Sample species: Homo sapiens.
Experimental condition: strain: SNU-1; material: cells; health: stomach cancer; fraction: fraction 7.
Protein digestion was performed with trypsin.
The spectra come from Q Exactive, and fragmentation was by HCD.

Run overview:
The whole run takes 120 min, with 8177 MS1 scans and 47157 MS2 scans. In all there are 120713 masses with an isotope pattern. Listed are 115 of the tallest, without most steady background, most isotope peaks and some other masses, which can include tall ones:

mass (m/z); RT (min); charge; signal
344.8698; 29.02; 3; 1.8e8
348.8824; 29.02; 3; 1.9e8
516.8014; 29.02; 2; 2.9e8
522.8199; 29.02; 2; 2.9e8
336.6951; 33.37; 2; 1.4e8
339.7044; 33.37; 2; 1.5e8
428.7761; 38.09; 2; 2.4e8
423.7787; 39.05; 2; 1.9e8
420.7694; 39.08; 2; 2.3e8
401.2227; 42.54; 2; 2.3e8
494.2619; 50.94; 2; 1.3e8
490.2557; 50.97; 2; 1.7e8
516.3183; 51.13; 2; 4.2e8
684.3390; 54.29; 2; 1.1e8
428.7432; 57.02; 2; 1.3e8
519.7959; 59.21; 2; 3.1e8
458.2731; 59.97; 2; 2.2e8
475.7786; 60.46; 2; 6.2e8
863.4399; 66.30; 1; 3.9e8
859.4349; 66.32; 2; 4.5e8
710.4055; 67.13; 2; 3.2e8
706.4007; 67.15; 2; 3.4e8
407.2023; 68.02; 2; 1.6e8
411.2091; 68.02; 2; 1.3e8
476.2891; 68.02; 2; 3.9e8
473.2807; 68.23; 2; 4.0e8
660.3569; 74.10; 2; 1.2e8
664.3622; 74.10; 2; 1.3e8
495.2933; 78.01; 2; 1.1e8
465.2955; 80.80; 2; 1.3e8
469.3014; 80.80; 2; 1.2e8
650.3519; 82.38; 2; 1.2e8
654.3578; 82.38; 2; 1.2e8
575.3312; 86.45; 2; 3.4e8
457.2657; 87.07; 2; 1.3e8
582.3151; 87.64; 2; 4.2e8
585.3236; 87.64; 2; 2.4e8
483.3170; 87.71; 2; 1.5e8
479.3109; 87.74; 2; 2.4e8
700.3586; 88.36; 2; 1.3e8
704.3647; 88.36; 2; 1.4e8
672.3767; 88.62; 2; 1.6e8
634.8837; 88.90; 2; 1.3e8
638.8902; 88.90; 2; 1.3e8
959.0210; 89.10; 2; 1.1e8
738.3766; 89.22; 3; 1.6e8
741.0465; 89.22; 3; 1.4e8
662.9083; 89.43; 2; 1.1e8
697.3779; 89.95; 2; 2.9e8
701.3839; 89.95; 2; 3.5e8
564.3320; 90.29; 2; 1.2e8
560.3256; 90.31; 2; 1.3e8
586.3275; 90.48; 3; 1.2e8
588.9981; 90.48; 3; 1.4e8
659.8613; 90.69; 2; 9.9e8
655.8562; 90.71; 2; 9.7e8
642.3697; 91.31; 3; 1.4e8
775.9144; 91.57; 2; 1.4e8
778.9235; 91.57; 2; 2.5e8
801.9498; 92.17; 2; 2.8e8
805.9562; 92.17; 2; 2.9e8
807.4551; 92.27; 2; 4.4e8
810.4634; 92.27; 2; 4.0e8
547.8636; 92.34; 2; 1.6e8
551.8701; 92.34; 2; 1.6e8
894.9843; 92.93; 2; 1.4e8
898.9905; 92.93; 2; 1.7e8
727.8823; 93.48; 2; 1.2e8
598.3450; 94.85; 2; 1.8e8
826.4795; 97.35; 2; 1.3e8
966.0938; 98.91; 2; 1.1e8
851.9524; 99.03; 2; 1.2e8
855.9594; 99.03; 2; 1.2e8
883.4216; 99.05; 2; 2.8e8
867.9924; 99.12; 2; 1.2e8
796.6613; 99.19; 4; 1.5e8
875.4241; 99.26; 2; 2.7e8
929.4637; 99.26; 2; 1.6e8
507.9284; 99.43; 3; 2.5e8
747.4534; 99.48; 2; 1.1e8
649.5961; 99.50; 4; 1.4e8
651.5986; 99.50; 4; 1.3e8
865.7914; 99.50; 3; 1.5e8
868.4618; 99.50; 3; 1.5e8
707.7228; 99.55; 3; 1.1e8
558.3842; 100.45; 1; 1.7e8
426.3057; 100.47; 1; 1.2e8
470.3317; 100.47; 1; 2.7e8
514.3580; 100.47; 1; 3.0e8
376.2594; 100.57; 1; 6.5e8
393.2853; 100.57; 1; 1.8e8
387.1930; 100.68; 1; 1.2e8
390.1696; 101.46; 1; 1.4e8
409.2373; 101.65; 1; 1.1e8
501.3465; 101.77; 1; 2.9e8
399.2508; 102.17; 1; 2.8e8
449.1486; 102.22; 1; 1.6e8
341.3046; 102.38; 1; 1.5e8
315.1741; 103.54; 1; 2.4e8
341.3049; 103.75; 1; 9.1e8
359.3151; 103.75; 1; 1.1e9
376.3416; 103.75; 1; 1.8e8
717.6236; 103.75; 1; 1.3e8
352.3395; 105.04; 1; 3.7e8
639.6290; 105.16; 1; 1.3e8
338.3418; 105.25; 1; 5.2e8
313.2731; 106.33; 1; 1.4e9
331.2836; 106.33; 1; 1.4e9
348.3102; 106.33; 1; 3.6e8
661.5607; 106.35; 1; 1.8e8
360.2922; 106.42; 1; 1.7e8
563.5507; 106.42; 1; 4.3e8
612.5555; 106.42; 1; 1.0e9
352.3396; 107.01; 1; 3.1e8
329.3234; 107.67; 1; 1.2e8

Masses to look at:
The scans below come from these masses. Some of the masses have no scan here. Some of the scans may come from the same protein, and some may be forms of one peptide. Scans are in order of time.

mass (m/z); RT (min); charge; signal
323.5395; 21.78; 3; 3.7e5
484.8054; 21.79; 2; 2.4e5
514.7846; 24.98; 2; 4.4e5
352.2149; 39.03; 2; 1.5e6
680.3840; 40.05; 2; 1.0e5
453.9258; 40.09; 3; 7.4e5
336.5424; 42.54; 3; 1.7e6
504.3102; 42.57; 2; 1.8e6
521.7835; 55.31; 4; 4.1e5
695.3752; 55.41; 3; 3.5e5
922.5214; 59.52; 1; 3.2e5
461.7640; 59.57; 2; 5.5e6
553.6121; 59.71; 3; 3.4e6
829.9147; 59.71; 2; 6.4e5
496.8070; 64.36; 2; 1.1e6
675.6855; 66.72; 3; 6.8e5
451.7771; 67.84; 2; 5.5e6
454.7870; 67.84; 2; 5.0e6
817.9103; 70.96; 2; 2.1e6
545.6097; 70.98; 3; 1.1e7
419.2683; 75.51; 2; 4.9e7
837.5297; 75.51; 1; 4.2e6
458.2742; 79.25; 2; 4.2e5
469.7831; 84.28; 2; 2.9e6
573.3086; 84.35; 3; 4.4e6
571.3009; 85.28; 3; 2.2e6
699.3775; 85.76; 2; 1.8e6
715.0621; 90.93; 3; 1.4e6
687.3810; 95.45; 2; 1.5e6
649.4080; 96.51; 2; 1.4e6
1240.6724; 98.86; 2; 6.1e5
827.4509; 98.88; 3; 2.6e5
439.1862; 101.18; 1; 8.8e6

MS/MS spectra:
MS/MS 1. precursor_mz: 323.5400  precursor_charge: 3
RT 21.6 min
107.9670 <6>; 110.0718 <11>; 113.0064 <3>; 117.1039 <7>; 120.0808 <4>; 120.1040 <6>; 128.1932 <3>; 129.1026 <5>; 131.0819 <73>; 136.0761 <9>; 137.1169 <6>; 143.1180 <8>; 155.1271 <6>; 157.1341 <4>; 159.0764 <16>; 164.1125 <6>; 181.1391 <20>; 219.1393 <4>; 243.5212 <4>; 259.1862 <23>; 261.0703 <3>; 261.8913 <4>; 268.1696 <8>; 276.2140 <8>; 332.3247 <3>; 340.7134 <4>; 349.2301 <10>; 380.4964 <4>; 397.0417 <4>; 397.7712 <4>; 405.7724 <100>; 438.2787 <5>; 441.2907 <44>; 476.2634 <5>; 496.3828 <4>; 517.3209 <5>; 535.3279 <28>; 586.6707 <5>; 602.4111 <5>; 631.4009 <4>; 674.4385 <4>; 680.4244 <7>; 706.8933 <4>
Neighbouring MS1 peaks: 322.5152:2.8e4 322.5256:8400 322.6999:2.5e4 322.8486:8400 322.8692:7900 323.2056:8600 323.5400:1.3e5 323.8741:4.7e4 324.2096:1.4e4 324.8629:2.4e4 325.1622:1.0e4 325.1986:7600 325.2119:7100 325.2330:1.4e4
Ion assignments:
* 131.0819 = a2
* 159.0764 = b2
* 164.1125 = y1-NH3
* 181.1391 = y1
* 268.1696 = y5++
* 276.2140 = y2-H2O
* 340.7134 = y6-NH3++
* 349.2301 = y6++
* 405.7724 = y7++
* 438.2787 = y4
* 441.2907 = y8++
* 517.3209 = y5-H2O
* 535.3279 = y5
* 680.4244 = y6-NH3
Proposed peptide: SALR(+6.02)PSGLR(+6.02) (99%)

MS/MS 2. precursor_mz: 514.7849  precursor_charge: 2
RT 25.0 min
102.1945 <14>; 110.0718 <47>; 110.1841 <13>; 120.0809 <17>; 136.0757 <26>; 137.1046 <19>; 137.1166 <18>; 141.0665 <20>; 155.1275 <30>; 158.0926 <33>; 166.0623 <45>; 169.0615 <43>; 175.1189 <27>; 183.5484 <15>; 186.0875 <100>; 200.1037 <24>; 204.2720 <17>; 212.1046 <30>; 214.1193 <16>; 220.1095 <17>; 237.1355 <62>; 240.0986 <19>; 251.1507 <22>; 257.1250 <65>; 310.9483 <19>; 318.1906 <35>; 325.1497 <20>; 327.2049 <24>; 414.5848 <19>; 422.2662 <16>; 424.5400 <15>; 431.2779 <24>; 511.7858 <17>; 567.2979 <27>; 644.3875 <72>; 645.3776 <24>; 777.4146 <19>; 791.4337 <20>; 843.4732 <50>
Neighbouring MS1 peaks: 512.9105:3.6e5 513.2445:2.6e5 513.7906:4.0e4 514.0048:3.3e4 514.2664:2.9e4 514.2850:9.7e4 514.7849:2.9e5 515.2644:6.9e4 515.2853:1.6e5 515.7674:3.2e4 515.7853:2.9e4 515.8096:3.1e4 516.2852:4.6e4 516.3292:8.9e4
Ion assignments:
* 136.0757 = Y immonium
* 137.1166 = y1-H2O
* 155.1275 = y1
* 158.0926 = a2
* 169.0615 = b2-NH3
* 186.0875 = b2
* 200.1037 = int. AQ
* 214.1193 = int. AAA
* 240.0986 = b3-NH3
* 257.1250 = b3
* 318.1906 = y2
* 327.2049 = int. AAAL
* 431.2779 = y3
* 644.3875 = y6
Proposed peptide: ANAQAAALYK(+8.01) (99%)

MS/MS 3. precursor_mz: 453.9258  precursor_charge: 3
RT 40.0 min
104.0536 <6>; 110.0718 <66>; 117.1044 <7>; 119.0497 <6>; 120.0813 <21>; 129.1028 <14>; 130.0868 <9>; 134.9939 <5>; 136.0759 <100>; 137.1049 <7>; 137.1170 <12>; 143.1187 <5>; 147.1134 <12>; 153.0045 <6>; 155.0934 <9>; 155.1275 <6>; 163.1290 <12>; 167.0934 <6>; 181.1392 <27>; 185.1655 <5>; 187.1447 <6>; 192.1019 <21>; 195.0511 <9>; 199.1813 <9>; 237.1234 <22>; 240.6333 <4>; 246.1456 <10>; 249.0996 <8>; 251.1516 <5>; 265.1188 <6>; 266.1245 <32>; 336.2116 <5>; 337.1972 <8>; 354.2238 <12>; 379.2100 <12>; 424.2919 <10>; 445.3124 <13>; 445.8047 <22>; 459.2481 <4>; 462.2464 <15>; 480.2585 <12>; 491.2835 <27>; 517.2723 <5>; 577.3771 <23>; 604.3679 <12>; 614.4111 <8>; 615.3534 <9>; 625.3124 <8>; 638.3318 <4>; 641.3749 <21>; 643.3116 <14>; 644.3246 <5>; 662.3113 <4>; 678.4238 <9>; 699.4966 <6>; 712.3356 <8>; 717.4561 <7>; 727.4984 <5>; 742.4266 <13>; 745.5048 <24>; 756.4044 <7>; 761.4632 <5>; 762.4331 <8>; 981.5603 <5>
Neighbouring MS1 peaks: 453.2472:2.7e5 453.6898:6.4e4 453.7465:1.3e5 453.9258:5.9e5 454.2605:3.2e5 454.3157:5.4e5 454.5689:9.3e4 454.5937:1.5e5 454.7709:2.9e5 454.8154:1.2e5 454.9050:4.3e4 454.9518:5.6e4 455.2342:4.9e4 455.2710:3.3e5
Ion assignments:
* 110.0718 = H immonium
* 136.0759 = Y immonium
* 137.1170 = y1-H2O
* 155.1275 = y1
* 237.1234 = int. TY-CO
* 240.6333 = b4++
* 246.1456 = y4++
* 249.0996 = b2-NH3
* 251.1516 = int. IH
* 265.1188 = int. TY
* 266.1245 = b2
* 336.2116 = y3-H2O
* 337.1972 = y3-NH3
* 354.2238 = y3
* 379.2100 = b3
* 462.2464 = b4-H2O
* 480.2585 = b4
* 491.2835 = y4
* 604.3679 = y5
* 625.3124 = b5-H2O
* 717.4561 = y6
* 756.4044 = b6
* 981.5603 = y8
Proposed peptide: HQITYLIHQAK(+8.01) (99%)

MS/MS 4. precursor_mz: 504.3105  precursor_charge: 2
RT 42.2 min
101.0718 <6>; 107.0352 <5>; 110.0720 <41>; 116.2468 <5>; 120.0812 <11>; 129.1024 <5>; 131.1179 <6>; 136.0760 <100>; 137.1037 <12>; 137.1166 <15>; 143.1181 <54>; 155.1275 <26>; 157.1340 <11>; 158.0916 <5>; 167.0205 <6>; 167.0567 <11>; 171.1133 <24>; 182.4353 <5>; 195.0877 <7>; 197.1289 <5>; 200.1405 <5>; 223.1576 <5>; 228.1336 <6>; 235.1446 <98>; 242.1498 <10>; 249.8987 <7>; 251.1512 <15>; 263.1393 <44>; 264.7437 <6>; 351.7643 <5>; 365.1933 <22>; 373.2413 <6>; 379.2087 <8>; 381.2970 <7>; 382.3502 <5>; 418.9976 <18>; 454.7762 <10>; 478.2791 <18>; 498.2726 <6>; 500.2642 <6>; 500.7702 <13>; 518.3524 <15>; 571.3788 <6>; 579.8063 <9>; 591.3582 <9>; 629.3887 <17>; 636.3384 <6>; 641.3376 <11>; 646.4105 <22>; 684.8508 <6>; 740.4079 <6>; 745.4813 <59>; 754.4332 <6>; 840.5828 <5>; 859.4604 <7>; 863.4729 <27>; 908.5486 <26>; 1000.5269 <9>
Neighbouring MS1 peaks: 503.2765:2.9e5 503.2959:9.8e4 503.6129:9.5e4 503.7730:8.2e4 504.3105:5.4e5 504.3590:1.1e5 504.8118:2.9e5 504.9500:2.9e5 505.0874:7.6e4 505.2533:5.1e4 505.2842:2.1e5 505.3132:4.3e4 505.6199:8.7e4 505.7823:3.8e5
Ion assignments:
* 101.0718 = Q immonium
* 110.0720 = H immonium
* 136.0760 = Y immonium
* 137.1166 = y1-H2O
* 155.1275 = y1
* 200.1405 = int. VQ-CO
* 223.1576 = int. HL-CO
* 228.1336 = int. VQ
* 235.1446 = a2
* 251.1512 = int. HL
* 263.1393 = b2
* 365.1933 = int. VQH
* 373.2413 = y6++
* 379.2087 = int. QHL
* 381.2970 = y3
* 454.7762 = y7++
* 478.2791 = int. VQHL
* 518.3524 = y4
* 629.3887 = y5-NH3
* 646.4105 = y5
* 740.4079 = b6
* 745.4813 = y6
* 908.5486 = y7
Proposed peptide: VYVQHLLK(+8.01) (99%)

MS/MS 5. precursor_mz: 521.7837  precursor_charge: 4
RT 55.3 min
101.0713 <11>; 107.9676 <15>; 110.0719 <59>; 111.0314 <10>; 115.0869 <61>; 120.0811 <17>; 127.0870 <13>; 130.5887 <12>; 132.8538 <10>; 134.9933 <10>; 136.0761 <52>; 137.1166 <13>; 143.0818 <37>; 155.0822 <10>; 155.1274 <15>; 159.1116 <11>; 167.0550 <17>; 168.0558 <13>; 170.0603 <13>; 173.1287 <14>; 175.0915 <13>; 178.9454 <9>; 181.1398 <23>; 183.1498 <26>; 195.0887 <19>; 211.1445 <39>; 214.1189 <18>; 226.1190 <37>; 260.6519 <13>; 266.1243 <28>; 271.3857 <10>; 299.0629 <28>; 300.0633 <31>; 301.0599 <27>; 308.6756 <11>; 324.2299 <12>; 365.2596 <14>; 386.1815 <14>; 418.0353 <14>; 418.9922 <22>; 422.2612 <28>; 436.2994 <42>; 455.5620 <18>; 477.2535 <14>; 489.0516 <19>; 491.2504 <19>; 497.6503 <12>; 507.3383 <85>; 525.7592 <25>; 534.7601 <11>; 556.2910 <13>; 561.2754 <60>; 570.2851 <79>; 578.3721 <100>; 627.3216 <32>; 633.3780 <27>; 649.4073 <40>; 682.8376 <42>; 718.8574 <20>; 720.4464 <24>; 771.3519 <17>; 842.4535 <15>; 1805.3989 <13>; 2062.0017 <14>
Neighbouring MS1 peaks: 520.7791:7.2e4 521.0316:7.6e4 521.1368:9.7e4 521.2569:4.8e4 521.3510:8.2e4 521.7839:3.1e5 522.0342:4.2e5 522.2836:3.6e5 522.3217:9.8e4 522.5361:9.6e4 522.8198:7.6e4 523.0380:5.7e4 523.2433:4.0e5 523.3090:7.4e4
Ion assignments:
* 101.0713 = Q immonium
* 110.0719 = H immonium
* 115.0869 = int. AA-CO
* 143.0818 = int. AA
* 181.1398 = y1
* 183.1498 = int. PI-CO
* 195.0887 = b2
* 211.1445 = int. PI
* 214.1189 = int. AAA
* 226.1190 = int. PQ
* 266.1243 = b3
* 365.2596 = y3
* 386.1815 = b8++
* 436.2994 = y4
* 455.5620 = b14+++
* 491.2504 = b10++
* 507.3383 = y5
* 525.7592 = b11-H2O++
* 534.7601 = b11++
* 561.2754 = b12-H2O++
* 570.2851 = b12++
* 578.3721 = y6
* 649.4073 = y7
* 682.8376 = b14++
* 720.4464 = y8
* 771.3519 = b8
Proposed peptide: HGAPSPSHPISAPQAAAAAALR(+6.02) (99%)

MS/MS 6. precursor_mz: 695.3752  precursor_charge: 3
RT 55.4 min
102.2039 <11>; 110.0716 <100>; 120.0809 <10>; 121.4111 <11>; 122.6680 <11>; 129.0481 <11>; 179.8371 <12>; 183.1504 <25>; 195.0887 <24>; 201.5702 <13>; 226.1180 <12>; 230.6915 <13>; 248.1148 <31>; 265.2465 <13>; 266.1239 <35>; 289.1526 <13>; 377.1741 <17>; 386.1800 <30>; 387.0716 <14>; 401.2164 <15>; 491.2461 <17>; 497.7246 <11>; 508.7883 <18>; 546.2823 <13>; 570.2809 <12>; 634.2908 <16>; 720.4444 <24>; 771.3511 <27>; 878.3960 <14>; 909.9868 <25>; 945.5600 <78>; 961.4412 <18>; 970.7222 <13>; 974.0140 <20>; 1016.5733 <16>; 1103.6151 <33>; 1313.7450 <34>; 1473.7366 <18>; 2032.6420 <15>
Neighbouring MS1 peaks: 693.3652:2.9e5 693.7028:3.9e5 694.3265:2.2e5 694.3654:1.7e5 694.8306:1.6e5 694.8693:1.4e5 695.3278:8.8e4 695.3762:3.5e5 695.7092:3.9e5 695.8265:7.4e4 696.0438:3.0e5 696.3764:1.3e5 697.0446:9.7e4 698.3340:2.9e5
Same neutral mass as scan 5, in a different charge state and at about the same time. Shared peaks include that scan's b2, b3, b8, b8++, b10++, b12++ and y8.
Ion assignments:
* 110.0716 = H immonium
* 195.0887 = b2
* 226.1180 = int. PQ
* 248.1148 = b3-H2O
* 266.1239 = b3
* 377.1741 = b8-H2O++
* 386.1800 = b8++
* 491.2461 = b10++
* 570.2809 = b12++
* 634.2908 = b7
* 720.4444 = y8
* 771.3511 = b8
* 909.9868 = y19++
* 945.5600 = y10
* 974.0140 = y21++
* 1103.6151 = y12
* 1313.7450 = y14
Proposed peptide: HGAPSPSHPISAPQAAAAAALR(+6.02) (90%)

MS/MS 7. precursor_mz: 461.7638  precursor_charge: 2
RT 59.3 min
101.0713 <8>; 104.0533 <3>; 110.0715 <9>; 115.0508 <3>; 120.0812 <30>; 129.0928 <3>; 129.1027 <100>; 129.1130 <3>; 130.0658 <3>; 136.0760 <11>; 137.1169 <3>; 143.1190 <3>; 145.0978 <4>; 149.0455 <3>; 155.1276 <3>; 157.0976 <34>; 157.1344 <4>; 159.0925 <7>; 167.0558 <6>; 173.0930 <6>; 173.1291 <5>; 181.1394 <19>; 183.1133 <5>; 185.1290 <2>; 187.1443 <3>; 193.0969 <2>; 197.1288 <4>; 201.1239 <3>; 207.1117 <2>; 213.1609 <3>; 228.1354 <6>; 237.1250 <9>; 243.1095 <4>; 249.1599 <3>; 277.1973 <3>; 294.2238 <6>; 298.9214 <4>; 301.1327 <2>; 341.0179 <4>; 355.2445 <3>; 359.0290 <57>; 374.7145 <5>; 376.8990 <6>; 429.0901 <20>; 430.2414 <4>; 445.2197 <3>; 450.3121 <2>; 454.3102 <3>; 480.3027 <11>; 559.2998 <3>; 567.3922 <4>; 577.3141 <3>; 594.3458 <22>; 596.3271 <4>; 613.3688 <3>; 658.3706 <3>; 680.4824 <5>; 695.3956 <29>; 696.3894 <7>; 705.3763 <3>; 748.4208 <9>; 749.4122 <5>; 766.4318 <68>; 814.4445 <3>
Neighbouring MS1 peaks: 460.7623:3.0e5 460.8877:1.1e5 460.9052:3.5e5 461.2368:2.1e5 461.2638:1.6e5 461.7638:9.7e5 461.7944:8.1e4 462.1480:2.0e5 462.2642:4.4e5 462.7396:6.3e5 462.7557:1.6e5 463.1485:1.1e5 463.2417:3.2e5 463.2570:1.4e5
Ion assignments:
* 129.1027 = a2
* 145.0978 = int. AT-CO
* 157.0976 = b2
* 159.0925 = W immonium
* 173.0930 = int. AT
* 181.1394 = y1
* 228.1354 = b3
* 277.1973 = y2-NH3
* 294.2238 = y2
* 301.1327 = int. NW
* 374.7145 = y6-H2O++
* 480.3027 = y3
* 577.3141 = y4-NH3
* 594.3458 = y4
* 695.3956 = y5
* 748.4208 = y6-H2O
* 749.4122 = y6-NH3
* 766.4318 = y6
Proposed peptide: GVATNWLR(+6.02) (99%)

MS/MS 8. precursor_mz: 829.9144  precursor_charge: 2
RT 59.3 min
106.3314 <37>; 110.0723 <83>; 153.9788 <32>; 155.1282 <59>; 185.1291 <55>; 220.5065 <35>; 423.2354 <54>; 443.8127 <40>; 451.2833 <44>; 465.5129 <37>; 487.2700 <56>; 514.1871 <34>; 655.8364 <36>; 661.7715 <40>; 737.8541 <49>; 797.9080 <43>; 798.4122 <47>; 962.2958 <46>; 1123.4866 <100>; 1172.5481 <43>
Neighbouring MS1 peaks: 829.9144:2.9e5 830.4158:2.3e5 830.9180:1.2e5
Ion assignments:
* 110.0723 = H immonium
* 155.1282 = y1
* 185.1291 = b2
* 423.2354 = b4
* 487.2700 = y4
* 737.8541 = y12++
* 1123.4866 = y9
* 1172.5481 = b10
Proposed peptide: AITHLNNNFM(+15.99)FGQK(+8.01) (55%) / something else (45%)

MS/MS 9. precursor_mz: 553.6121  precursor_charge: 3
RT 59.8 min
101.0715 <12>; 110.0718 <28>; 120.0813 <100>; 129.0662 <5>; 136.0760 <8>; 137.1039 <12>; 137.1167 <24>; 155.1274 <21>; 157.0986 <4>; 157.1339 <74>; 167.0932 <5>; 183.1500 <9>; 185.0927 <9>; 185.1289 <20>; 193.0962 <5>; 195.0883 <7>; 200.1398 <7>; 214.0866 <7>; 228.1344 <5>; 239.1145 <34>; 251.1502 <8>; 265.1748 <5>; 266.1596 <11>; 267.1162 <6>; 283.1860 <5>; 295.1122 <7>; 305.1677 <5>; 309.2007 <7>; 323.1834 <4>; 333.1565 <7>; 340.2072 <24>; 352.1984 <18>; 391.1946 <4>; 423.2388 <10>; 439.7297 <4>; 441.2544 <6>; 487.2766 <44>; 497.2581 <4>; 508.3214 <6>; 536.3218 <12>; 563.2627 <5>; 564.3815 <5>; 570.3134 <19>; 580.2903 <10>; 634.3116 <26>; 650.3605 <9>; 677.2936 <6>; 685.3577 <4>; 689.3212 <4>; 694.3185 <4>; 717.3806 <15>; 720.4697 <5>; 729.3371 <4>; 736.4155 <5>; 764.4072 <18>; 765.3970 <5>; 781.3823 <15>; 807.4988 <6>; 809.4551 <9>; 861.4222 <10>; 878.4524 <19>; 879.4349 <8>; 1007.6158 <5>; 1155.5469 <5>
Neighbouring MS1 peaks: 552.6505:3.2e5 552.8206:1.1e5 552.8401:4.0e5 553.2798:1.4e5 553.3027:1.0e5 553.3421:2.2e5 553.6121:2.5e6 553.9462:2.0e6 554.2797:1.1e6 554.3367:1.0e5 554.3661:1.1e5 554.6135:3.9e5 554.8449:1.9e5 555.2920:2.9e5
Ion assignments:
* 101.0715 = Q immonium
* 110.0718 = H immonium
* 120.0813 = F immonium
* 137.1167 = y1-H2O
* 155.1274 = y1
* 157.1339 = a2
* 185.1289 = b2
* 200.1398 = int. LN-CO
* 228.1344 = int. LN
* 239.1145 = int. TH
* 251.1502 = int. HL
* 265.1748 = y2-H2O
* 266.1596 = y2-NH3
* 267.1162 = int. FM(+15.99)-CO
* 283.1860 = y2
* 295.1122 = int. FM(+15.99)
* 323.1834 = y3-NH3
* 333.1565 = int. FGQ
* 340.2072 = y3
* 352.1984 = int. ITH
* 391.1946 = y6++
* 423.2388 = b4
* 439.7297 = b8++
* 487.2766 = y4
* 536.3218 = b5
* 570.3134 = y5-CH4SO
* 634.3116 = y5
* 650.3605 = b6
* 717.3806 = y6-CH4SO
* 729.3371 = y12-NH3++
* 736.4155 = a7
* 764.4072 = b7
* 781.3823 = y6
* 861.4222 = b8-NH3
* 878.4524 = b8
Proposed peptide: AITHLNNNFM(+15.99)FGQK(+8.01) (99%)

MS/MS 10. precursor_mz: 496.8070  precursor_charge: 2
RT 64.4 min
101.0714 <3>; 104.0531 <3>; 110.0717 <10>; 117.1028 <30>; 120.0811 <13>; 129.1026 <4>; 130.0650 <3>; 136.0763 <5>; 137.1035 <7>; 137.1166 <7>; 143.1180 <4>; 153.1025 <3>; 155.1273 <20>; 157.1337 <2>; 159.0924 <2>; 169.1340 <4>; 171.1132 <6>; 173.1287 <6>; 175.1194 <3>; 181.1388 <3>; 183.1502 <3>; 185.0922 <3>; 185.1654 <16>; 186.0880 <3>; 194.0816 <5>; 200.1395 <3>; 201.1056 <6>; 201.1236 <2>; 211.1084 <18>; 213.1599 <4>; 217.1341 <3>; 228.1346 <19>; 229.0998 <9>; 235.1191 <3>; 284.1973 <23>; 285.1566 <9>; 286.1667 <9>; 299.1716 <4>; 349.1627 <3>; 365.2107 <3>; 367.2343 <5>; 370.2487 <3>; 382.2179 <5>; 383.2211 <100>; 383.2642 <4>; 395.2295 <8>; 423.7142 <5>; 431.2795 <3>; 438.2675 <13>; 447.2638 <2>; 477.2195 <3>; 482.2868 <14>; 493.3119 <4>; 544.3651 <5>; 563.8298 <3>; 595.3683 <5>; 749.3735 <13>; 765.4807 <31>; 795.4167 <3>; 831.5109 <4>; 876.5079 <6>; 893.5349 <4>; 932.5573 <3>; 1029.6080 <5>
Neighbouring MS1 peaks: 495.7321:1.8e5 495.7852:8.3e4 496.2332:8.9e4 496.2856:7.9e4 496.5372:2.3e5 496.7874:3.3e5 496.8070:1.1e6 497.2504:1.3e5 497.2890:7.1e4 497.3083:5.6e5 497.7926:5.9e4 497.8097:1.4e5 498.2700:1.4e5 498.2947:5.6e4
Ion assignments:
* 101.0714 = Q immonium
* 104.0531 = M immonium
* 137.1166 = y1-H2O
* 143.1180 = int. GL-CO
* 155.1273 = y1
* 171.1132 = int. GL
* 185.1654 = int. LV-CO
* 186.0880 = int. QG
* 200.1395 = a2
* 201.1056 = int. PM-CO
* 211.1084 = b2-NH3
* 213.1599 = int. LV
* 228.1346 = b2
* 229.0998 = int. PM
* 284.1973 = int. GLL
* 285.1566 = b3
* 286.1667 = y2
* 299.1716 = int. QGL
* 365.2107 = y3-H2O
* 383.2211 = y3
* 383.2642 = int. GLLV
* 447.2638 = y8++
* 482.2868 = y4
* 493.3119 = b5-H2O
* 595.3683 = y5
* 765.4807 = y7
* 876.5079 = y8-NH3
* 893.5349 = y8
Proposed peptide: VQGLLVPMK(+8.01) (99%)

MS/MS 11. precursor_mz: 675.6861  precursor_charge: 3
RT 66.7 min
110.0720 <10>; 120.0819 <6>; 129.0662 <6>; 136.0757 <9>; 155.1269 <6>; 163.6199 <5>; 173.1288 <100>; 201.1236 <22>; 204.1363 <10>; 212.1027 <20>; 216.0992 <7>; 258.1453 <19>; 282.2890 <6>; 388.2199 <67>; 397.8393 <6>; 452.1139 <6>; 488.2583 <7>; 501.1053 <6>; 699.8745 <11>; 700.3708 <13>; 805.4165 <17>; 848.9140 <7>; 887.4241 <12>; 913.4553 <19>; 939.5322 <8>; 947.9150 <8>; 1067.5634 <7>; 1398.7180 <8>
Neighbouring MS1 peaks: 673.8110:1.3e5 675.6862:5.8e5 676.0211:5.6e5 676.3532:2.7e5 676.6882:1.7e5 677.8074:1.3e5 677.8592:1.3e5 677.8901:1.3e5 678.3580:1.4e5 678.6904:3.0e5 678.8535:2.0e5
Ion assignments:
* 110.0720 = H immonium
* 120.0819 = F immonium
* 129.0662 = int. GA
* 173.1288 = a2
* 201.1236 = b2
* 204.1363 = y2
* 212.1027 = int. PN
* 216.0992 = int. GAS
* 258.1453 = b3
* 388.2199 = y4
* 699.8745 = y14++
* 700.3708 = y14++ M+1
* 805.4165 = y16++
* 1067.5634 = y11
* 1398.7180 = y14
Proposed peptide: SIGASPNPFSVHTATAVPSGK (90%)

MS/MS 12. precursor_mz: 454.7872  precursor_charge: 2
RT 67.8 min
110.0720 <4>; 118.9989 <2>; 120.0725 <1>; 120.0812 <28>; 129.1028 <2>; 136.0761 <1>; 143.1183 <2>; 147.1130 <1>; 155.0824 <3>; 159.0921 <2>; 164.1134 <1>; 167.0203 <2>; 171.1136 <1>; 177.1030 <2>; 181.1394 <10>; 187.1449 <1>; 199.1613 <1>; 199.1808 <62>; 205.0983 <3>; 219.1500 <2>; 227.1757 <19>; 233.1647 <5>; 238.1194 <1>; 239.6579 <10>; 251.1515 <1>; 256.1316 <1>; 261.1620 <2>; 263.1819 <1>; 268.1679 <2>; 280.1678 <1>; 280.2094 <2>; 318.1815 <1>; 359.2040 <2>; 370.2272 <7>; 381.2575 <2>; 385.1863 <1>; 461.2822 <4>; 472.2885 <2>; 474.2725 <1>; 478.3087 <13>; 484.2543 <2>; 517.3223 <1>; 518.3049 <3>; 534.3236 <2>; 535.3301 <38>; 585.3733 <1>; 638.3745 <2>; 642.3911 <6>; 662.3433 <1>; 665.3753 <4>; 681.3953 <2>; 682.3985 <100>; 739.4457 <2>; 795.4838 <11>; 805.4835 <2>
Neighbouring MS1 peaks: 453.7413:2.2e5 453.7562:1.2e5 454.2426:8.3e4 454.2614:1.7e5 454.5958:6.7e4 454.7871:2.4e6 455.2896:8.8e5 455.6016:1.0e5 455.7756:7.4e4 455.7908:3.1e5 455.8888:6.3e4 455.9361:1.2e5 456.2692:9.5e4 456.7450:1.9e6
Ion assignments:
* 120.0812 = F immonium
* 155.0824 = int. GP
* 164.1134 = y1-NH3
* 177.1030 = int. FG-CO
* 181.1394 = y1
* 199.1808 = a2
* 205.0983 = int. FG
* 227.1757 = b2
* 233.1647 = int. LF-CO
* 238.1194 = int. GPT-H2O
* 239.6579 = y4++
* 256.1316 = int. GPT
* 261.1620 = int. LF
* 263.1819 = y2-NH3
* 268.1679 = y5++
* 280.2094 = y2
* 318.1815 = int. LFG
* 381.2575 = y3
* 461.2822 = y4-NH3
* 478.3087 = y4
* 517.3223 = y5-H2O
* 518.3049 = y5-NH3
* 535.3301 = y5
* 665.3753 = y6-NH3
* 682.3985 = y6
* 795.4838 = y7
Proposed peptide: LLFGPTVR(+6.02) (99%)

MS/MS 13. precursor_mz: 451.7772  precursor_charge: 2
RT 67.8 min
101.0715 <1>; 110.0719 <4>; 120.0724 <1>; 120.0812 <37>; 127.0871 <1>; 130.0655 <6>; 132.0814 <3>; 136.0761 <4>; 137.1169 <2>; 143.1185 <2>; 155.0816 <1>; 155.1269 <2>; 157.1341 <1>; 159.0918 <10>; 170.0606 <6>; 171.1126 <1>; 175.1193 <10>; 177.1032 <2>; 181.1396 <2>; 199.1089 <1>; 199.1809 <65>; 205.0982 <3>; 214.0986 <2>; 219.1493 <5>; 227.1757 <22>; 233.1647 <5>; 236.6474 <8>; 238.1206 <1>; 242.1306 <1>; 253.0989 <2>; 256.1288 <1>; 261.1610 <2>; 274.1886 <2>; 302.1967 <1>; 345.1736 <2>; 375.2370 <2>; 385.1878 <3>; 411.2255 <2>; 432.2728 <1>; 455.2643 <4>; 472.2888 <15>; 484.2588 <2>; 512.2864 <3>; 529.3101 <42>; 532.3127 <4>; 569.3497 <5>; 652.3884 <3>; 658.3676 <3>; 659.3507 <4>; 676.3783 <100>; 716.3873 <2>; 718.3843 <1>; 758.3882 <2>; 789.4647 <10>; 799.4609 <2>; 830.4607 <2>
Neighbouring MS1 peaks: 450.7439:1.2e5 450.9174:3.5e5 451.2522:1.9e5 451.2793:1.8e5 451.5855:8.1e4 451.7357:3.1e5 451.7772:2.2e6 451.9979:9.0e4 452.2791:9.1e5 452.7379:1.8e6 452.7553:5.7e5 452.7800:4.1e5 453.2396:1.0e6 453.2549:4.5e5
Compared with scan 12, the neutral mass is about 6.02 Da lighter. The peaks in common include that scan's b2. Moved by the same mass, divided by the ion's charge: that scan's y1 to 175.1193, y2 to 274.1886, y3 to 375.2370, y4 to 472.2888, y4++ to 236.6474.
Ion assignments:
* 120.0812 = F immonium
* 127.0871 = int. GP-CO
* 155.0816 = int. GP
* 171.1126 = int. PT-CO
* 175.1193 = y1
* 177.1032 = int. FG-CO
* 199.1089 = int. PT
* 199.1809 = a2
* 205.0982 = int. FG
* 227.1757 = b2
* 233.1647 = int. LF-CO
* 236.6474 = y4++
* 238.1206 = int. GPT-H2O
* 256.1288 = int. GPT
* 261.1610 = int. LF
* 274.1886 = y2
* 375.2370 = y3
* 455.2643 = y4-NH3
* 472.2888 = y4
* 512.2864 = y5-NH3
* 529.3101 = y5
* 658.3676 = y6-H2O
* 659.3507 = y6-NH3
* 676.3783 = y6
* 789.4647 = y7
Proposed peptide: LLFGPTVR (99%)

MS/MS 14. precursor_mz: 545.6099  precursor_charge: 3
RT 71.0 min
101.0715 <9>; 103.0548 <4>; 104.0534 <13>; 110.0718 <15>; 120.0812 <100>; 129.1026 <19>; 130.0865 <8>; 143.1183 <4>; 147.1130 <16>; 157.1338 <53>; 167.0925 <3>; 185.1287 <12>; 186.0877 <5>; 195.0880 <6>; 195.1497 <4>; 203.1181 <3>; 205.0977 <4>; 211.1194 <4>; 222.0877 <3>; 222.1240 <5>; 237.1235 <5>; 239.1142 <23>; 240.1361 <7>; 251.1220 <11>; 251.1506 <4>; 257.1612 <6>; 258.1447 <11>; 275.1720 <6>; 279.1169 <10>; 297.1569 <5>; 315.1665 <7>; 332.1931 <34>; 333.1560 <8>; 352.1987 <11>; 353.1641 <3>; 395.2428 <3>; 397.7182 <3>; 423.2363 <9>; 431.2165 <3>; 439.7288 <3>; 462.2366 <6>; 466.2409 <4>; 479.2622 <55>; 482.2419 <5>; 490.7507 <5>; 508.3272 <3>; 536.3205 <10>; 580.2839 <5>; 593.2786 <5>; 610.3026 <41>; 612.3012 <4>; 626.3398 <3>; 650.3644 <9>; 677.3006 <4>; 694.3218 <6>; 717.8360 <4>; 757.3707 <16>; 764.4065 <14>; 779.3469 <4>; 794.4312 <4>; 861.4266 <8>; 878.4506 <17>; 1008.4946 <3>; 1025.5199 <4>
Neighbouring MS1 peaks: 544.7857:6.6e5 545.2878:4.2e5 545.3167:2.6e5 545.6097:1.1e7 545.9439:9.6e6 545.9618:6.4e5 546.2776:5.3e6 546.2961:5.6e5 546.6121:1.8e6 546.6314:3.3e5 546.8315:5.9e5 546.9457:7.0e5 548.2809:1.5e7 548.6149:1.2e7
Against scan 9, the neutral mass is about 24.01 Da lighter. Shared peaks include scan 9's b2, b4, b5, b6, b7, b8 and b8++. Moved by the same mass: that scan's y5 to 610.3026, y6 to 757.3707.
Ion assignments:
* 101.0715 = Q immonium
* 104.0534 = M immonium
* 110.0718 = H immonium
* 120.0812 = F immonium
* 129.1026 = y1-H2O
* 130.0865 = y1-NH3
* 147.1130 = y1
* 157.1338 = a2
* 185.1287 = b2
* 186.0877 = int. GQ
* 203.1181 = b4-H2O++
* 205.0977 = int. FG
* 211.1194 = int. TH-CO
* 239.1142 = int. TH
* 240.1361 = y4++
* 251.1220 = int. FM-CO
* 251.1506 = int. HL
* 257.1612 = y2-H2O
* 258.1447 = y2-NH3
* 275.1720 = y2
* 279.1169 = int. FM
* 315.1665 = y3-NH3
* 332.1931 = y3
* 333.1560 = int. FGQ
* 352.1987 = int. ITH
* 395.2428 = a4
* 423.2363 = b4
* 431.2165 = b8-NH3++
* 439.7288 = b8++
* 462.2366 = y4-NH3
* 466.2409 = int. THLN
* 479.2622 = y4
* 508.3272 = a5
* 536.3205 = b5
* 593.2786 = y5-NH3
* 610.3026 = y5
* 650.3644 = b6
* 757.3707 = y6
* 764.4065 = b7
* 861.4266 = b8-NH3
* 878.4506 = b8
* 1008.4946 = b9-NH3
* 1025.5199 = b9
Proposed peptide: AITHLNNNFMFGQK (99%)

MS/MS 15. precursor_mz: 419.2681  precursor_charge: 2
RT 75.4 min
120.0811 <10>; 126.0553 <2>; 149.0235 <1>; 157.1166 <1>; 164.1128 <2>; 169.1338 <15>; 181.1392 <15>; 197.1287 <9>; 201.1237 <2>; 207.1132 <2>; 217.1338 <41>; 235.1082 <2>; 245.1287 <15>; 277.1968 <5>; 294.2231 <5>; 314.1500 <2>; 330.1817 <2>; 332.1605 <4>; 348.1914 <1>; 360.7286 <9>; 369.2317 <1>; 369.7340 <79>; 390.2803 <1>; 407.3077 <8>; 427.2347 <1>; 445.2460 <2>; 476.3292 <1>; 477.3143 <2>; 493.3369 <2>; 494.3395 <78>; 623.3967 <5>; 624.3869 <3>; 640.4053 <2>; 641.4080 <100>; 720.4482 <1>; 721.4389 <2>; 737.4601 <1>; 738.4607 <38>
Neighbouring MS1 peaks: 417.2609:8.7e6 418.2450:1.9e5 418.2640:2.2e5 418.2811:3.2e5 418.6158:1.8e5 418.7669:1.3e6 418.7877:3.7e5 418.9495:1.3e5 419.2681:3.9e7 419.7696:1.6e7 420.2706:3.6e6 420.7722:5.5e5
Ion assignments:
* 120.0811 = F immonium
* 164.1128 = y1-NH3
* 169.1338 = a2
* 181.1392 = y1
* 197.1287 = b2
* 201.1237 = int. SL
* 207.1132 = int. FS-CO
* 217.1338 = int. PF-CO
* 235.1082 = int. FS
* 245.1287 = int. PF
* 277.1968 = y2-NH3
* 294.2231 = y2
* 314.1500 = int. PFS-H2O
* 330.1817 = int. FSL-H2O
* 332.1605 = int. PFS
* 348.1914 = int. FSL
* 360.7286 = y6-H2O++
* 369.7340 = y6++
* 390.2803 = y3-NH3
* 407.3077 = y3
* 445.2460 = int. PFSL
* 476.3292 = y4-H2O
* 477.3143 = y4-NH3
* 494.3395 = y4
* 623.3967 = y5-H2O
* 624.3869 = y5-NH3
* 641.4080 = y5
* 720.4482 = y6-H2O
* 721.4389 = y6-NH3
* 738.4607 = y6
Proposed peptide: VPFSLLR(+6.02) (99%)

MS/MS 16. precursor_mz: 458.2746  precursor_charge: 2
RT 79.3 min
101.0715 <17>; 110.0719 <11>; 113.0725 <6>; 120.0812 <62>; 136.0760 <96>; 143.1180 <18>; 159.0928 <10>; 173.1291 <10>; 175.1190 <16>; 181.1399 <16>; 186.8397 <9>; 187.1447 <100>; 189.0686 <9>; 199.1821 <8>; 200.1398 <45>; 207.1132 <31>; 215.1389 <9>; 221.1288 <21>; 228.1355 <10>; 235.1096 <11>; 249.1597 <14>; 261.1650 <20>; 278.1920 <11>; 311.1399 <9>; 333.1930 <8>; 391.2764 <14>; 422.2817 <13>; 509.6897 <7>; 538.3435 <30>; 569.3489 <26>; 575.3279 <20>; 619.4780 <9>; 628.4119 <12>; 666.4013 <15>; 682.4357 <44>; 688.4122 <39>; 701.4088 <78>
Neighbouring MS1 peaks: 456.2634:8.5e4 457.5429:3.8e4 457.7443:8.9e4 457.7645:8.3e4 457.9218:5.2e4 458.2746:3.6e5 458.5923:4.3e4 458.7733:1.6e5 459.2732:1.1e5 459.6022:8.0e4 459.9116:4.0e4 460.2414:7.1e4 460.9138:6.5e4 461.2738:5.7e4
Ion assignments:
* 120.0812 = F immonium
* 136.0760 = Y immonium
* 181.1399 = y1
* 187.1447 = a2
* 215.1389 = b2
* 261.1650 = y2-NH3
* 278.1920 = y2
* 311.1399 = int. YF
* 391.2764 = y3
* 538.3435 = y4
* 701.4088 = y5
Proposed peptide: TLYFLPR(+6.02) (99%)

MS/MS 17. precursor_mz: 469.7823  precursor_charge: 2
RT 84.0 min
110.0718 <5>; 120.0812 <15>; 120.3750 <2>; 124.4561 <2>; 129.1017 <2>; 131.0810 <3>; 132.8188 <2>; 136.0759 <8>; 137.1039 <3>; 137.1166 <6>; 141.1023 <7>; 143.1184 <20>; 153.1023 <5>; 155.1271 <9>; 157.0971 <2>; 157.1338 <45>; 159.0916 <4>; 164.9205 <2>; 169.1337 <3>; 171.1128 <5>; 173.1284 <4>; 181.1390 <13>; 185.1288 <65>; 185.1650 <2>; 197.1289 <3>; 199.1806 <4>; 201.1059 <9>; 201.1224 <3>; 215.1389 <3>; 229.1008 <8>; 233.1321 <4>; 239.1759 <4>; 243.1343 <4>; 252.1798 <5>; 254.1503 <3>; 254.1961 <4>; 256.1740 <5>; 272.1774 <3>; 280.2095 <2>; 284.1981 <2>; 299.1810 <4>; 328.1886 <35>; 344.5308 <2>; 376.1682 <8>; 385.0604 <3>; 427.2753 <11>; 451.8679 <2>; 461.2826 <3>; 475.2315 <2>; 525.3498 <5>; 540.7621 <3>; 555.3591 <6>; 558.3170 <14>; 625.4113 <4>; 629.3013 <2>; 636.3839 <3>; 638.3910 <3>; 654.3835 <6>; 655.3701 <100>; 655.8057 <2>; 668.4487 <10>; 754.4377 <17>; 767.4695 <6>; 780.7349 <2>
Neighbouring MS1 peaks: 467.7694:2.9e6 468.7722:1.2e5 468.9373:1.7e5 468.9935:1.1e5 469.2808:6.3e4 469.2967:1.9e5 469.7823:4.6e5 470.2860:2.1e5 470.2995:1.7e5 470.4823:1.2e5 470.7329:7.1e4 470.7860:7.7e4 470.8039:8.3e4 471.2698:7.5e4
Ion assignments:
* 120.0812 = F immonium
* 157.1338 = a2
* 169.1337 = int. VP-CO
* 181.1390 = y1
* 185.1288 = b2
* 197.1289 = int. VP
* 201.1059 = int. PM-CO
* 229.1008 = int. PM
* 280.2095 = y2
* 284.1981 = b3
* 328.1886 = y5++
* 376.1682 = int. PMF
* 427.2753 = y3
* 558.3170 = y4
* 655.3701 = y5
* 754.4377 = y6
Proposed peptide: ALVPMFVR(+6.02) (99%)

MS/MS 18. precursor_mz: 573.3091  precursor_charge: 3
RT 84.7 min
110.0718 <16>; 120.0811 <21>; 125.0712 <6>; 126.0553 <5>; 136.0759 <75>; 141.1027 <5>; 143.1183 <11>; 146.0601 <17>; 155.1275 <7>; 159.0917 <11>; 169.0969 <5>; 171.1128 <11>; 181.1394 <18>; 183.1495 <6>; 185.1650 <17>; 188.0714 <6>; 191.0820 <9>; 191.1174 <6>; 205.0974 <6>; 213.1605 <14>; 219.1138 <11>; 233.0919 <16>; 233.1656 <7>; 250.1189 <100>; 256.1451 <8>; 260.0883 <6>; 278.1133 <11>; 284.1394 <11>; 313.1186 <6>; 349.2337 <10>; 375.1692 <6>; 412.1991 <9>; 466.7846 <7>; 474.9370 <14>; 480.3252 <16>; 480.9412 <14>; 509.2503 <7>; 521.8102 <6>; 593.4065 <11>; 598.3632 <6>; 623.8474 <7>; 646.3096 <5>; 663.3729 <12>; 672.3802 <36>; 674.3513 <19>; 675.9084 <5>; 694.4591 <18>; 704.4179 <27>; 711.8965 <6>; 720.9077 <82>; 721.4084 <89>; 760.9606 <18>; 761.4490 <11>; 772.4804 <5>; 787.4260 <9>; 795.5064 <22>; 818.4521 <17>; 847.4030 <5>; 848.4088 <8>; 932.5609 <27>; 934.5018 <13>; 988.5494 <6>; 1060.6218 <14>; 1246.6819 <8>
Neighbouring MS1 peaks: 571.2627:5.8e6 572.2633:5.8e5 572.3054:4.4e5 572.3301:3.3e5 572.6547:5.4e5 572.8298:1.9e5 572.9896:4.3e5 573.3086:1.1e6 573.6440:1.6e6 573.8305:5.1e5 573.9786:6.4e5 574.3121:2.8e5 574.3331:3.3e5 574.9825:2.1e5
Ion assignments:
* 110.0718 = H immonium
* 136.0759 = Y immonium
* 159.0917 = W immonium
* 181.1394 = y1
* 185.1650 = int. VL-CO
* 213.1605 = int. VL
* 250.1189 = a2
* 256.1451 = int. PW-CO
* 278.1133 = b2
* 284.1394 = int. PW
* 375.1692 = b3
* 412.1991 = int. PWQ
* 466.7846 = y8++
* 480.3252 = y4
* 480.9412 = y12+++
* 509.2503 = int. PPWQ
* 521.8102 = y9-H2O++
* 593.4065 = y5
* 623.8474 = y10++
* 646.3096 = int. PPWQH
* 663.3729 = y11-H2O++
* 672.3802 = y11++
* 694.4591 = y6
* 711.8965 = y12-H2O++
* 720.9077 = y12++
* 721.4084 = y12++ M+1
* 795.5064 = y7
* 932.5609 = y8
* 1060.6218 = y9
Proposed peptide: NYPPWQHTTLSVLR(+6.02) (99%)

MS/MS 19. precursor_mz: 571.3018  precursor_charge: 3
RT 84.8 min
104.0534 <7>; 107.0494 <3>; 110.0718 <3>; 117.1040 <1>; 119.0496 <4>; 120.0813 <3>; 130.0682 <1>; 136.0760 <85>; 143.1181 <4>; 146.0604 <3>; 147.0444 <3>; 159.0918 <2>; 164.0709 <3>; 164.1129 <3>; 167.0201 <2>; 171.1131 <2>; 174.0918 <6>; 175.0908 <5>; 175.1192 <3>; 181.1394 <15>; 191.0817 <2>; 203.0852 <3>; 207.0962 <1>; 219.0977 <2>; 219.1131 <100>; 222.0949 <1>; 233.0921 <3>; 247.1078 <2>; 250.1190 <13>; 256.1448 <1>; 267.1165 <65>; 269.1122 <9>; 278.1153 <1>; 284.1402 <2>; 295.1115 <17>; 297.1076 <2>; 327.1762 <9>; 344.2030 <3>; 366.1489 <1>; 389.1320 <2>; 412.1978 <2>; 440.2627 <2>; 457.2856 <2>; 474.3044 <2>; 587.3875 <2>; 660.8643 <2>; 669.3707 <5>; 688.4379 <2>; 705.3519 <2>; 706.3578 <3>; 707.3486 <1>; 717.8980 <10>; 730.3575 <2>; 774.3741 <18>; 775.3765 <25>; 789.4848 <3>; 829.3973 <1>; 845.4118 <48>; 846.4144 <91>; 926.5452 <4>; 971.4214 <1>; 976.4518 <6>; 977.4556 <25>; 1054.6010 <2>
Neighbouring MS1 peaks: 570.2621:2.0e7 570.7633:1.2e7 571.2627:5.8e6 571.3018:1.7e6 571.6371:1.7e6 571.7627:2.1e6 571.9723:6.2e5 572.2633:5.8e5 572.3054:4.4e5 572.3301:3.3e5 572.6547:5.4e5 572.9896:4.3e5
Against scan 18, this peptide measures about 6.02 Da lighter. Recurring here: that scan's b2. Shifted by that mass: that scan's y1 to 175.1192, y4 to 474.3044, y5 to 587.3875, y6 to 688.4379, y7 to 789.4848.
Ion assignments:
* 110.0718 = H immonium
* 136.0760 = Y immonium
* 159.0918 = W immonium
* 175.1192 = y1
* 250.1190 = a2
* 278.1153 = b2
* 412.1978 = int. PWQ
* 474.3044 = y4
* 587.3875 = y5
* 660.8643 = y11-NH3++
* 669.3707 = y11++
* 688.4379 = y6
* 717.8980 = y12++
* 789.4848 = y7
* 926.5452 = y8
* 1054.6010 = y9
Proposed peptide: NYPPWQHTTLSVLR (99%)

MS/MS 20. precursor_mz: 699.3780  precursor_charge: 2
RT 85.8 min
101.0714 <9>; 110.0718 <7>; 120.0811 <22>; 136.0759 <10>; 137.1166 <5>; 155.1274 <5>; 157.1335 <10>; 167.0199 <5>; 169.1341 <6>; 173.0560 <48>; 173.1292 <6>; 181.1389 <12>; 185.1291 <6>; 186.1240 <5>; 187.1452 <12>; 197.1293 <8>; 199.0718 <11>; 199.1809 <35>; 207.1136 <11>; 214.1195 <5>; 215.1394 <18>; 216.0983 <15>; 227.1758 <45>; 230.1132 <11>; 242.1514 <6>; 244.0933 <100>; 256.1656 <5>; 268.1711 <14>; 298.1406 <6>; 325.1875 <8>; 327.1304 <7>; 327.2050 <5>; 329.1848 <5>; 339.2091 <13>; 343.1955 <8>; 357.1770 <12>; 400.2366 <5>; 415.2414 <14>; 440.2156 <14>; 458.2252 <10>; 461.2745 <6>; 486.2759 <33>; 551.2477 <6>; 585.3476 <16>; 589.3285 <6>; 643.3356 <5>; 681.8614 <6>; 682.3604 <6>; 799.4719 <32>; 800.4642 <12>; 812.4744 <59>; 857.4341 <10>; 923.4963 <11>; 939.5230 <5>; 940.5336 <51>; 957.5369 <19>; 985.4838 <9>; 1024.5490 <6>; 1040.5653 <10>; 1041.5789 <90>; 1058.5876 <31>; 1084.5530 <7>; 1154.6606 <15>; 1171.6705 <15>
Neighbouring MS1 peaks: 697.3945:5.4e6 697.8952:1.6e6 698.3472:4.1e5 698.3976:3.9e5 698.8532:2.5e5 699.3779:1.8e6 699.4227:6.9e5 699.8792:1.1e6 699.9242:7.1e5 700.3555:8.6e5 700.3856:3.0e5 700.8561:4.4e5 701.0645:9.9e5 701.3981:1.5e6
Ion assignments:
* 101.0714 = Q immonium
* 120.0811 = F immonium
* 157.1335 = int. AL-CO
* 173.0560 = b2
* 181.1389 = y1
* 185.1291 = int. AL
* 186.1240 = int. NV-CO
* 187.1452 = int. LT-CO
* 197.1293 = int. LT-H2O
* 214.1195 = int. NV
* 215.1394 = int. LT
* 216.0983 = a3
* 230.1132 = int. TQ
* 242.1514 = int. QL
* 244.0933 = b3
* 268.1711 = y2
* 325.1875 = int. LTQ-H2O
* 327.2050 = int. LNV
* 329.1848 = a4
* 343.1955 = int. LTQ
* 357.1770 = b4
* 415.2414 = y3
* 440.2156 = b5-H2O
* 458.2252 = b5
* 486.2759 = y4
* 585.3476 = y5
* 682.3604 = y6-NH3
* 812.4744 = y7
* 923.4963 = y8-NH3
* 940.5336 = y8
* 1024.5490 = y9-NH3
* 1041.5789 = y9
* 1154.6606 = y10
Proposed peptide: DGALTQLNVAFSR(+6.02) (99%)

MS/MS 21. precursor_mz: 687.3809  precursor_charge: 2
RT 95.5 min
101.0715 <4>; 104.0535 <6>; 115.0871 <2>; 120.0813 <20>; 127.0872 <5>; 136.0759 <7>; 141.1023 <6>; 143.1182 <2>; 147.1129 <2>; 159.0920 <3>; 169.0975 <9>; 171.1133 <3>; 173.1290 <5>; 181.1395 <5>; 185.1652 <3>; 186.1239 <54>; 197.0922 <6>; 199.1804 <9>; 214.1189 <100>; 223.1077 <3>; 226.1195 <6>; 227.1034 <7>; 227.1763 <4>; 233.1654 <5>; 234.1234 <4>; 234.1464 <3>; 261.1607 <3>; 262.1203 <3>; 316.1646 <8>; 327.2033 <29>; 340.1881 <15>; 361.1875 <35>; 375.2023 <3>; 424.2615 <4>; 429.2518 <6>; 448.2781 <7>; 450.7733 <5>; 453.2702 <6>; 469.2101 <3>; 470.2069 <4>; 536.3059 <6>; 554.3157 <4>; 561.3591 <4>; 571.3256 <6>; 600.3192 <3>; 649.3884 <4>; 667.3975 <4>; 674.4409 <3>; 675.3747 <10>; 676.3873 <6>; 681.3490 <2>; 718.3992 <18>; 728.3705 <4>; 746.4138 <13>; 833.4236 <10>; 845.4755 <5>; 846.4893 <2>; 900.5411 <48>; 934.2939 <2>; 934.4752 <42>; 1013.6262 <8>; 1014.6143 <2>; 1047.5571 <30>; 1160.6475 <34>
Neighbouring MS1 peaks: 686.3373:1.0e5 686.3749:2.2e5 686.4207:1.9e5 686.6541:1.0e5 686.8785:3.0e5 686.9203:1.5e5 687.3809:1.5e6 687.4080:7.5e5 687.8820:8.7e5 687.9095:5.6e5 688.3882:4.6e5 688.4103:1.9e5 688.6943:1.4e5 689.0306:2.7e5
Ion assignments:
* 120.0813 = F immonium
* 181.1395 = y1
* 186.1239 = a2
* 197.0922 = b2-NH3
* 199.1804 = int. LI-CO
* 214.1189 = b2
* 227.1763 = int. LI
* 327.2033 = b3
* 424.2615 = y4
* 571.3256 = y5
* 718.3992 = y6
* 833.4236 = y7
* 934.4752 = y8
* 1047.5571 = y9
* 1160.6475 = y10
Proposed peptide: NVLITDFFGSVR(+6.02) (99%)

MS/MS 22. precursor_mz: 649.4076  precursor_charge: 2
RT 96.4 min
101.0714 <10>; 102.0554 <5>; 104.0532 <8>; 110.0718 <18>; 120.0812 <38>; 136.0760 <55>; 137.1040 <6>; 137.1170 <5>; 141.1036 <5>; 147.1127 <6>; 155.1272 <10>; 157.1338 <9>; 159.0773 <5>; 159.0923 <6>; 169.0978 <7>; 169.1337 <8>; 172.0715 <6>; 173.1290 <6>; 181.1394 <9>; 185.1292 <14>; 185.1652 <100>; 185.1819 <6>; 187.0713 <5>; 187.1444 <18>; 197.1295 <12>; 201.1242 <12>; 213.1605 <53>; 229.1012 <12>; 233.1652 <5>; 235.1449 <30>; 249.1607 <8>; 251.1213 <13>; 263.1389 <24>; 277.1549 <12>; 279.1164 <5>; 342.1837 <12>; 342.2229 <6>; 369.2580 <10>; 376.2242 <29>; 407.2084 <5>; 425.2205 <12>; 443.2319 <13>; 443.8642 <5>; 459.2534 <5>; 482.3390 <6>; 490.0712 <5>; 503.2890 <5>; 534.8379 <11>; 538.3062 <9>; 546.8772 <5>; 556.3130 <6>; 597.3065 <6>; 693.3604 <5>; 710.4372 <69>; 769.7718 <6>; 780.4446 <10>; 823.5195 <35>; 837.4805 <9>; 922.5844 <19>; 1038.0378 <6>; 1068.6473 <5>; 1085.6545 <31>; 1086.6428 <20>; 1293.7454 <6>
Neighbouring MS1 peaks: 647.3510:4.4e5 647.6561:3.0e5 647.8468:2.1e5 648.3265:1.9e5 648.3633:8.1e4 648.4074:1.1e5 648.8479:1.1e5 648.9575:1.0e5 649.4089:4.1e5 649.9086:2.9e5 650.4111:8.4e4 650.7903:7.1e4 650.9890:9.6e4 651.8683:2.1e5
Ion assignments:
* 104.0532 = M immonium
* 136.0760 = Y immonium
* 137.1170 = y1-H2O
* 155.1272 = y1
* 185.1652 = a2
* 213.1605 = b2
* 229.1012 = int. PM
* 235.1449 = int. YV-CO
* 249.1607 = int. IY-CO
* 263.1389 = int. YV
* 277.1549 = int. IY
* 342.1837 = int. LPM
* 369.2580 = y3
* 376.2242 = b3
* 443.2319 = int. PMLT
* 482.3390 = y4
* 556.3130 = int. PMLTI
* 710.4372 = y6
* 823.5195 = y7
* 922.5844 = y8
* 1085.6545 = y9
Proposed peptide: VIYVLPMLTIK(+8.01) (99%)

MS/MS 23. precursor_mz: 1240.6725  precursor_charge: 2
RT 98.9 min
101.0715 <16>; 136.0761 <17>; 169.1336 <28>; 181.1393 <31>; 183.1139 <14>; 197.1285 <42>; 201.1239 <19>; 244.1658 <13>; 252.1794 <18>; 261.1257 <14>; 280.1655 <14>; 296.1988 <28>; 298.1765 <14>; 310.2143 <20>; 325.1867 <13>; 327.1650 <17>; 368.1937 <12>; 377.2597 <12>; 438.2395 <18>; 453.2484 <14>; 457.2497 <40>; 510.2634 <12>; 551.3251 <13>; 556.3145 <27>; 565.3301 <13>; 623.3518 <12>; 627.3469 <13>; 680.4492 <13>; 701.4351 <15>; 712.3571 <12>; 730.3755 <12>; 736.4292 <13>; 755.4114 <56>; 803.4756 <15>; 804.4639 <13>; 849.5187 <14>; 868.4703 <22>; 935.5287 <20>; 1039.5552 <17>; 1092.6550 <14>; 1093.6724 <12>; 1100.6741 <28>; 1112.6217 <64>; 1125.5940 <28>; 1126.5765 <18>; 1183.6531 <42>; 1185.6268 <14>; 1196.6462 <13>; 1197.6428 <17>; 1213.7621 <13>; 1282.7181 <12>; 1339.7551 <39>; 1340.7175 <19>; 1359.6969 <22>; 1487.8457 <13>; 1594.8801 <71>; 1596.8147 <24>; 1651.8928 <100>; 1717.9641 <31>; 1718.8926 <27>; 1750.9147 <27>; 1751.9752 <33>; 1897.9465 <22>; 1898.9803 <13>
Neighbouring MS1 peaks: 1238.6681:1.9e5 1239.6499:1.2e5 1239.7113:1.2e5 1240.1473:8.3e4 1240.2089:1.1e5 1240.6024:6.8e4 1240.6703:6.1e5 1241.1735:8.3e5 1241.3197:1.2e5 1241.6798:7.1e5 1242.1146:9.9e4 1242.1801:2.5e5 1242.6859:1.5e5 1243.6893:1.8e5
Ion assignments:
* 101.0715 = Q immonium
* 181.1393 = y1
* 280.1655 = int. TPV-H2O
* 298.1765 = int. TPV
* 310.2143 = int. PVI
* 325.1867 = int. GVAP
* 438.2395 = y3
* 457.2497 = int. PVIM(+15.99)
* 551.3251 = y4
* 556.3145 = int. PVIM(+15.99)V
* 565.3301 = b6-H2O
* 712.3571 = b7-H2O
* 730.3755 = b7
* 755.4114 = y6
* 868.4703 = b9-H2O
* 1112.6217 = y9
* 1183.6531 = y10
* 1196.6462 = y23-NH3++
* 1282.7181 = y11
* 1339.7551 = y12
* 1594.8801 = y15
* 1651.8928 = y16
Proposed peptide: ATTPVIM(+15.99)VGPGTGVAPFIGFIQER(+6.02) (90%)

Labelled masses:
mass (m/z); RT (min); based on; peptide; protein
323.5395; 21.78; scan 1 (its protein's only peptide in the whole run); SALR(+6.02)PSGLR(+6.02); SHMT1 (rests on one peptide)
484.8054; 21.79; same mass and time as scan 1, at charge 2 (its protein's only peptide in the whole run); SALR(+6.02)PSGLR(+6.02); SHMT1 (rests on one peptide)
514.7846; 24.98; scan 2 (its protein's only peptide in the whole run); ANAQAAALYK(+8.01); CAPG (rests on one peptide)
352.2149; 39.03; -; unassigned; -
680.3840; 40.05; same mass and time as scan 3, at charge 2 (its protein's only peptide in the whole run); HQITYLIHQAK(+8.01); PRCC (rests on one peptide)
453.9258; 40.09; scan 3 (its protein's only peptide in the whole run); HQITYLIHQAK(+8.01); PRCC (rests on one peptide)
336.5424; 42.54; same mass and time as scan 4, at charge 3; VYVQHLLK(+8.01); POR
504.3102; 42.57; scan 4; VYVQHLLK(+8.01); POR
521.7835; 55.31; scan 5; HGAPSPSHPISAPQAAAAAALR(+6.02); NUP214
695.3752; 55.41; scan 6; HGAPSPSHPISAPQAAAAAALR(+6.02); NUP214
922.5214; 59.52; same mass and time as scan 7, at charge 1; GVATNWLR(+6.02); POR
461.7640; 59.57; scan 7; GVATNWLR(+6.02); POR
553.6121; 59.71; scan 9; AITHLNNNFM(+15.99)FGQK(+8.01); HNRNPL
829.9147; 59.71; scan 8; AITHLNNNFM(+15.99)FGQK(+8.01) (uncertain); HNRNPL, if the peptide is right
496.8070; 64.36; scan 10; VQGLLVPMK(+8.01); NUP214
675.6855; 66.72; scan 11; SIGASPNPFSVHTATAVPSGK; POLA1
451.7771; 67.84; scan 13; LLFGPTVR; MRPS2
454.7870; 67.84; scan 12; LLFGPTVR(+6.02); MRPS2
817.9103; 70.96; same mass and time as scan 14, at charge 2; AITHLNNNFMFGQK; HNRNPL
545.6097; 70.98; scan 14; AITHLNNNFMFGQK; HNRNPL
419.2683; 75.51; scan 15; VPFSLLR(+6.02); HSPB1
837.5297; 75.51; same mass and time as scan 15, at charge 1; VPFSLLR(+6.02); HSPB1
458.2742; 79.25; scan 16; TLYFLPR(+6.02); POLA1
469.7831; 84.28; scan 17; ALVPMFVR(+6.02); POR
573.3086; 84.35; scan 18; NYPPWQHTTLSVLR(+6.02); LARS1
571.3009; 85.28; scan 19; NYPPWQHTTLSVLR; LARS1
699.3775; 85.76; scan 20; DGALTQLNVAFSR(+6.02); POR
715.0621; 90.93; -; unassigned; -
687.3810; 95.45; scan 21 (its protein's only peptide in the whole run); NVLITDFFGSVR(+6.02); PIGK (rests on one peptide)
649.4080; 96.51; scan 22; VIYVLPMLTIK(+8.01); LARS1
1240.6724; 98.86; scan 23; ATTPVIM(+15.99)VGPGTGVAPFIGFIQER(+6.02); POR
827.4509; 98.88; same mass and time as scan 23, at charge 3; ATTPVIM(+15.99)VGPGTGVAPFIGFIQER(+6.02); POR
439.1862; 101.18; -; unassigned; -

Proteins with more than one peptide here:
- Scans 4, 7, 17, 20 and 23: 5 peptides of NADPH--cytochrome P450 reductase (POR, P16435). These scans cover residues 488-495, 507-514, 524-547, 585-597 and 603-610 of its 677 residues.
- Scans 5, 6 and 10: 2 peptides of Nuclear pore complex protein Nup214 (NUP214, P35658). These scans cover residues 84-92 and 1077-1098 of its 2090 residues.
- Scans 11 and 16: 2 peptides of DNA polymerase alpha catalytic subunit (POLA1, P09884). These scans cover residues 186-206 and 386-392 of its 1462 residues.
- Scans 18, 19 and 22: 2 peptides of Leucine--tRNA ligase, cytoplasmic (LARS1, Q9P2J5). These scans cover residues 371-381 and 943-956 of its 1176 residues.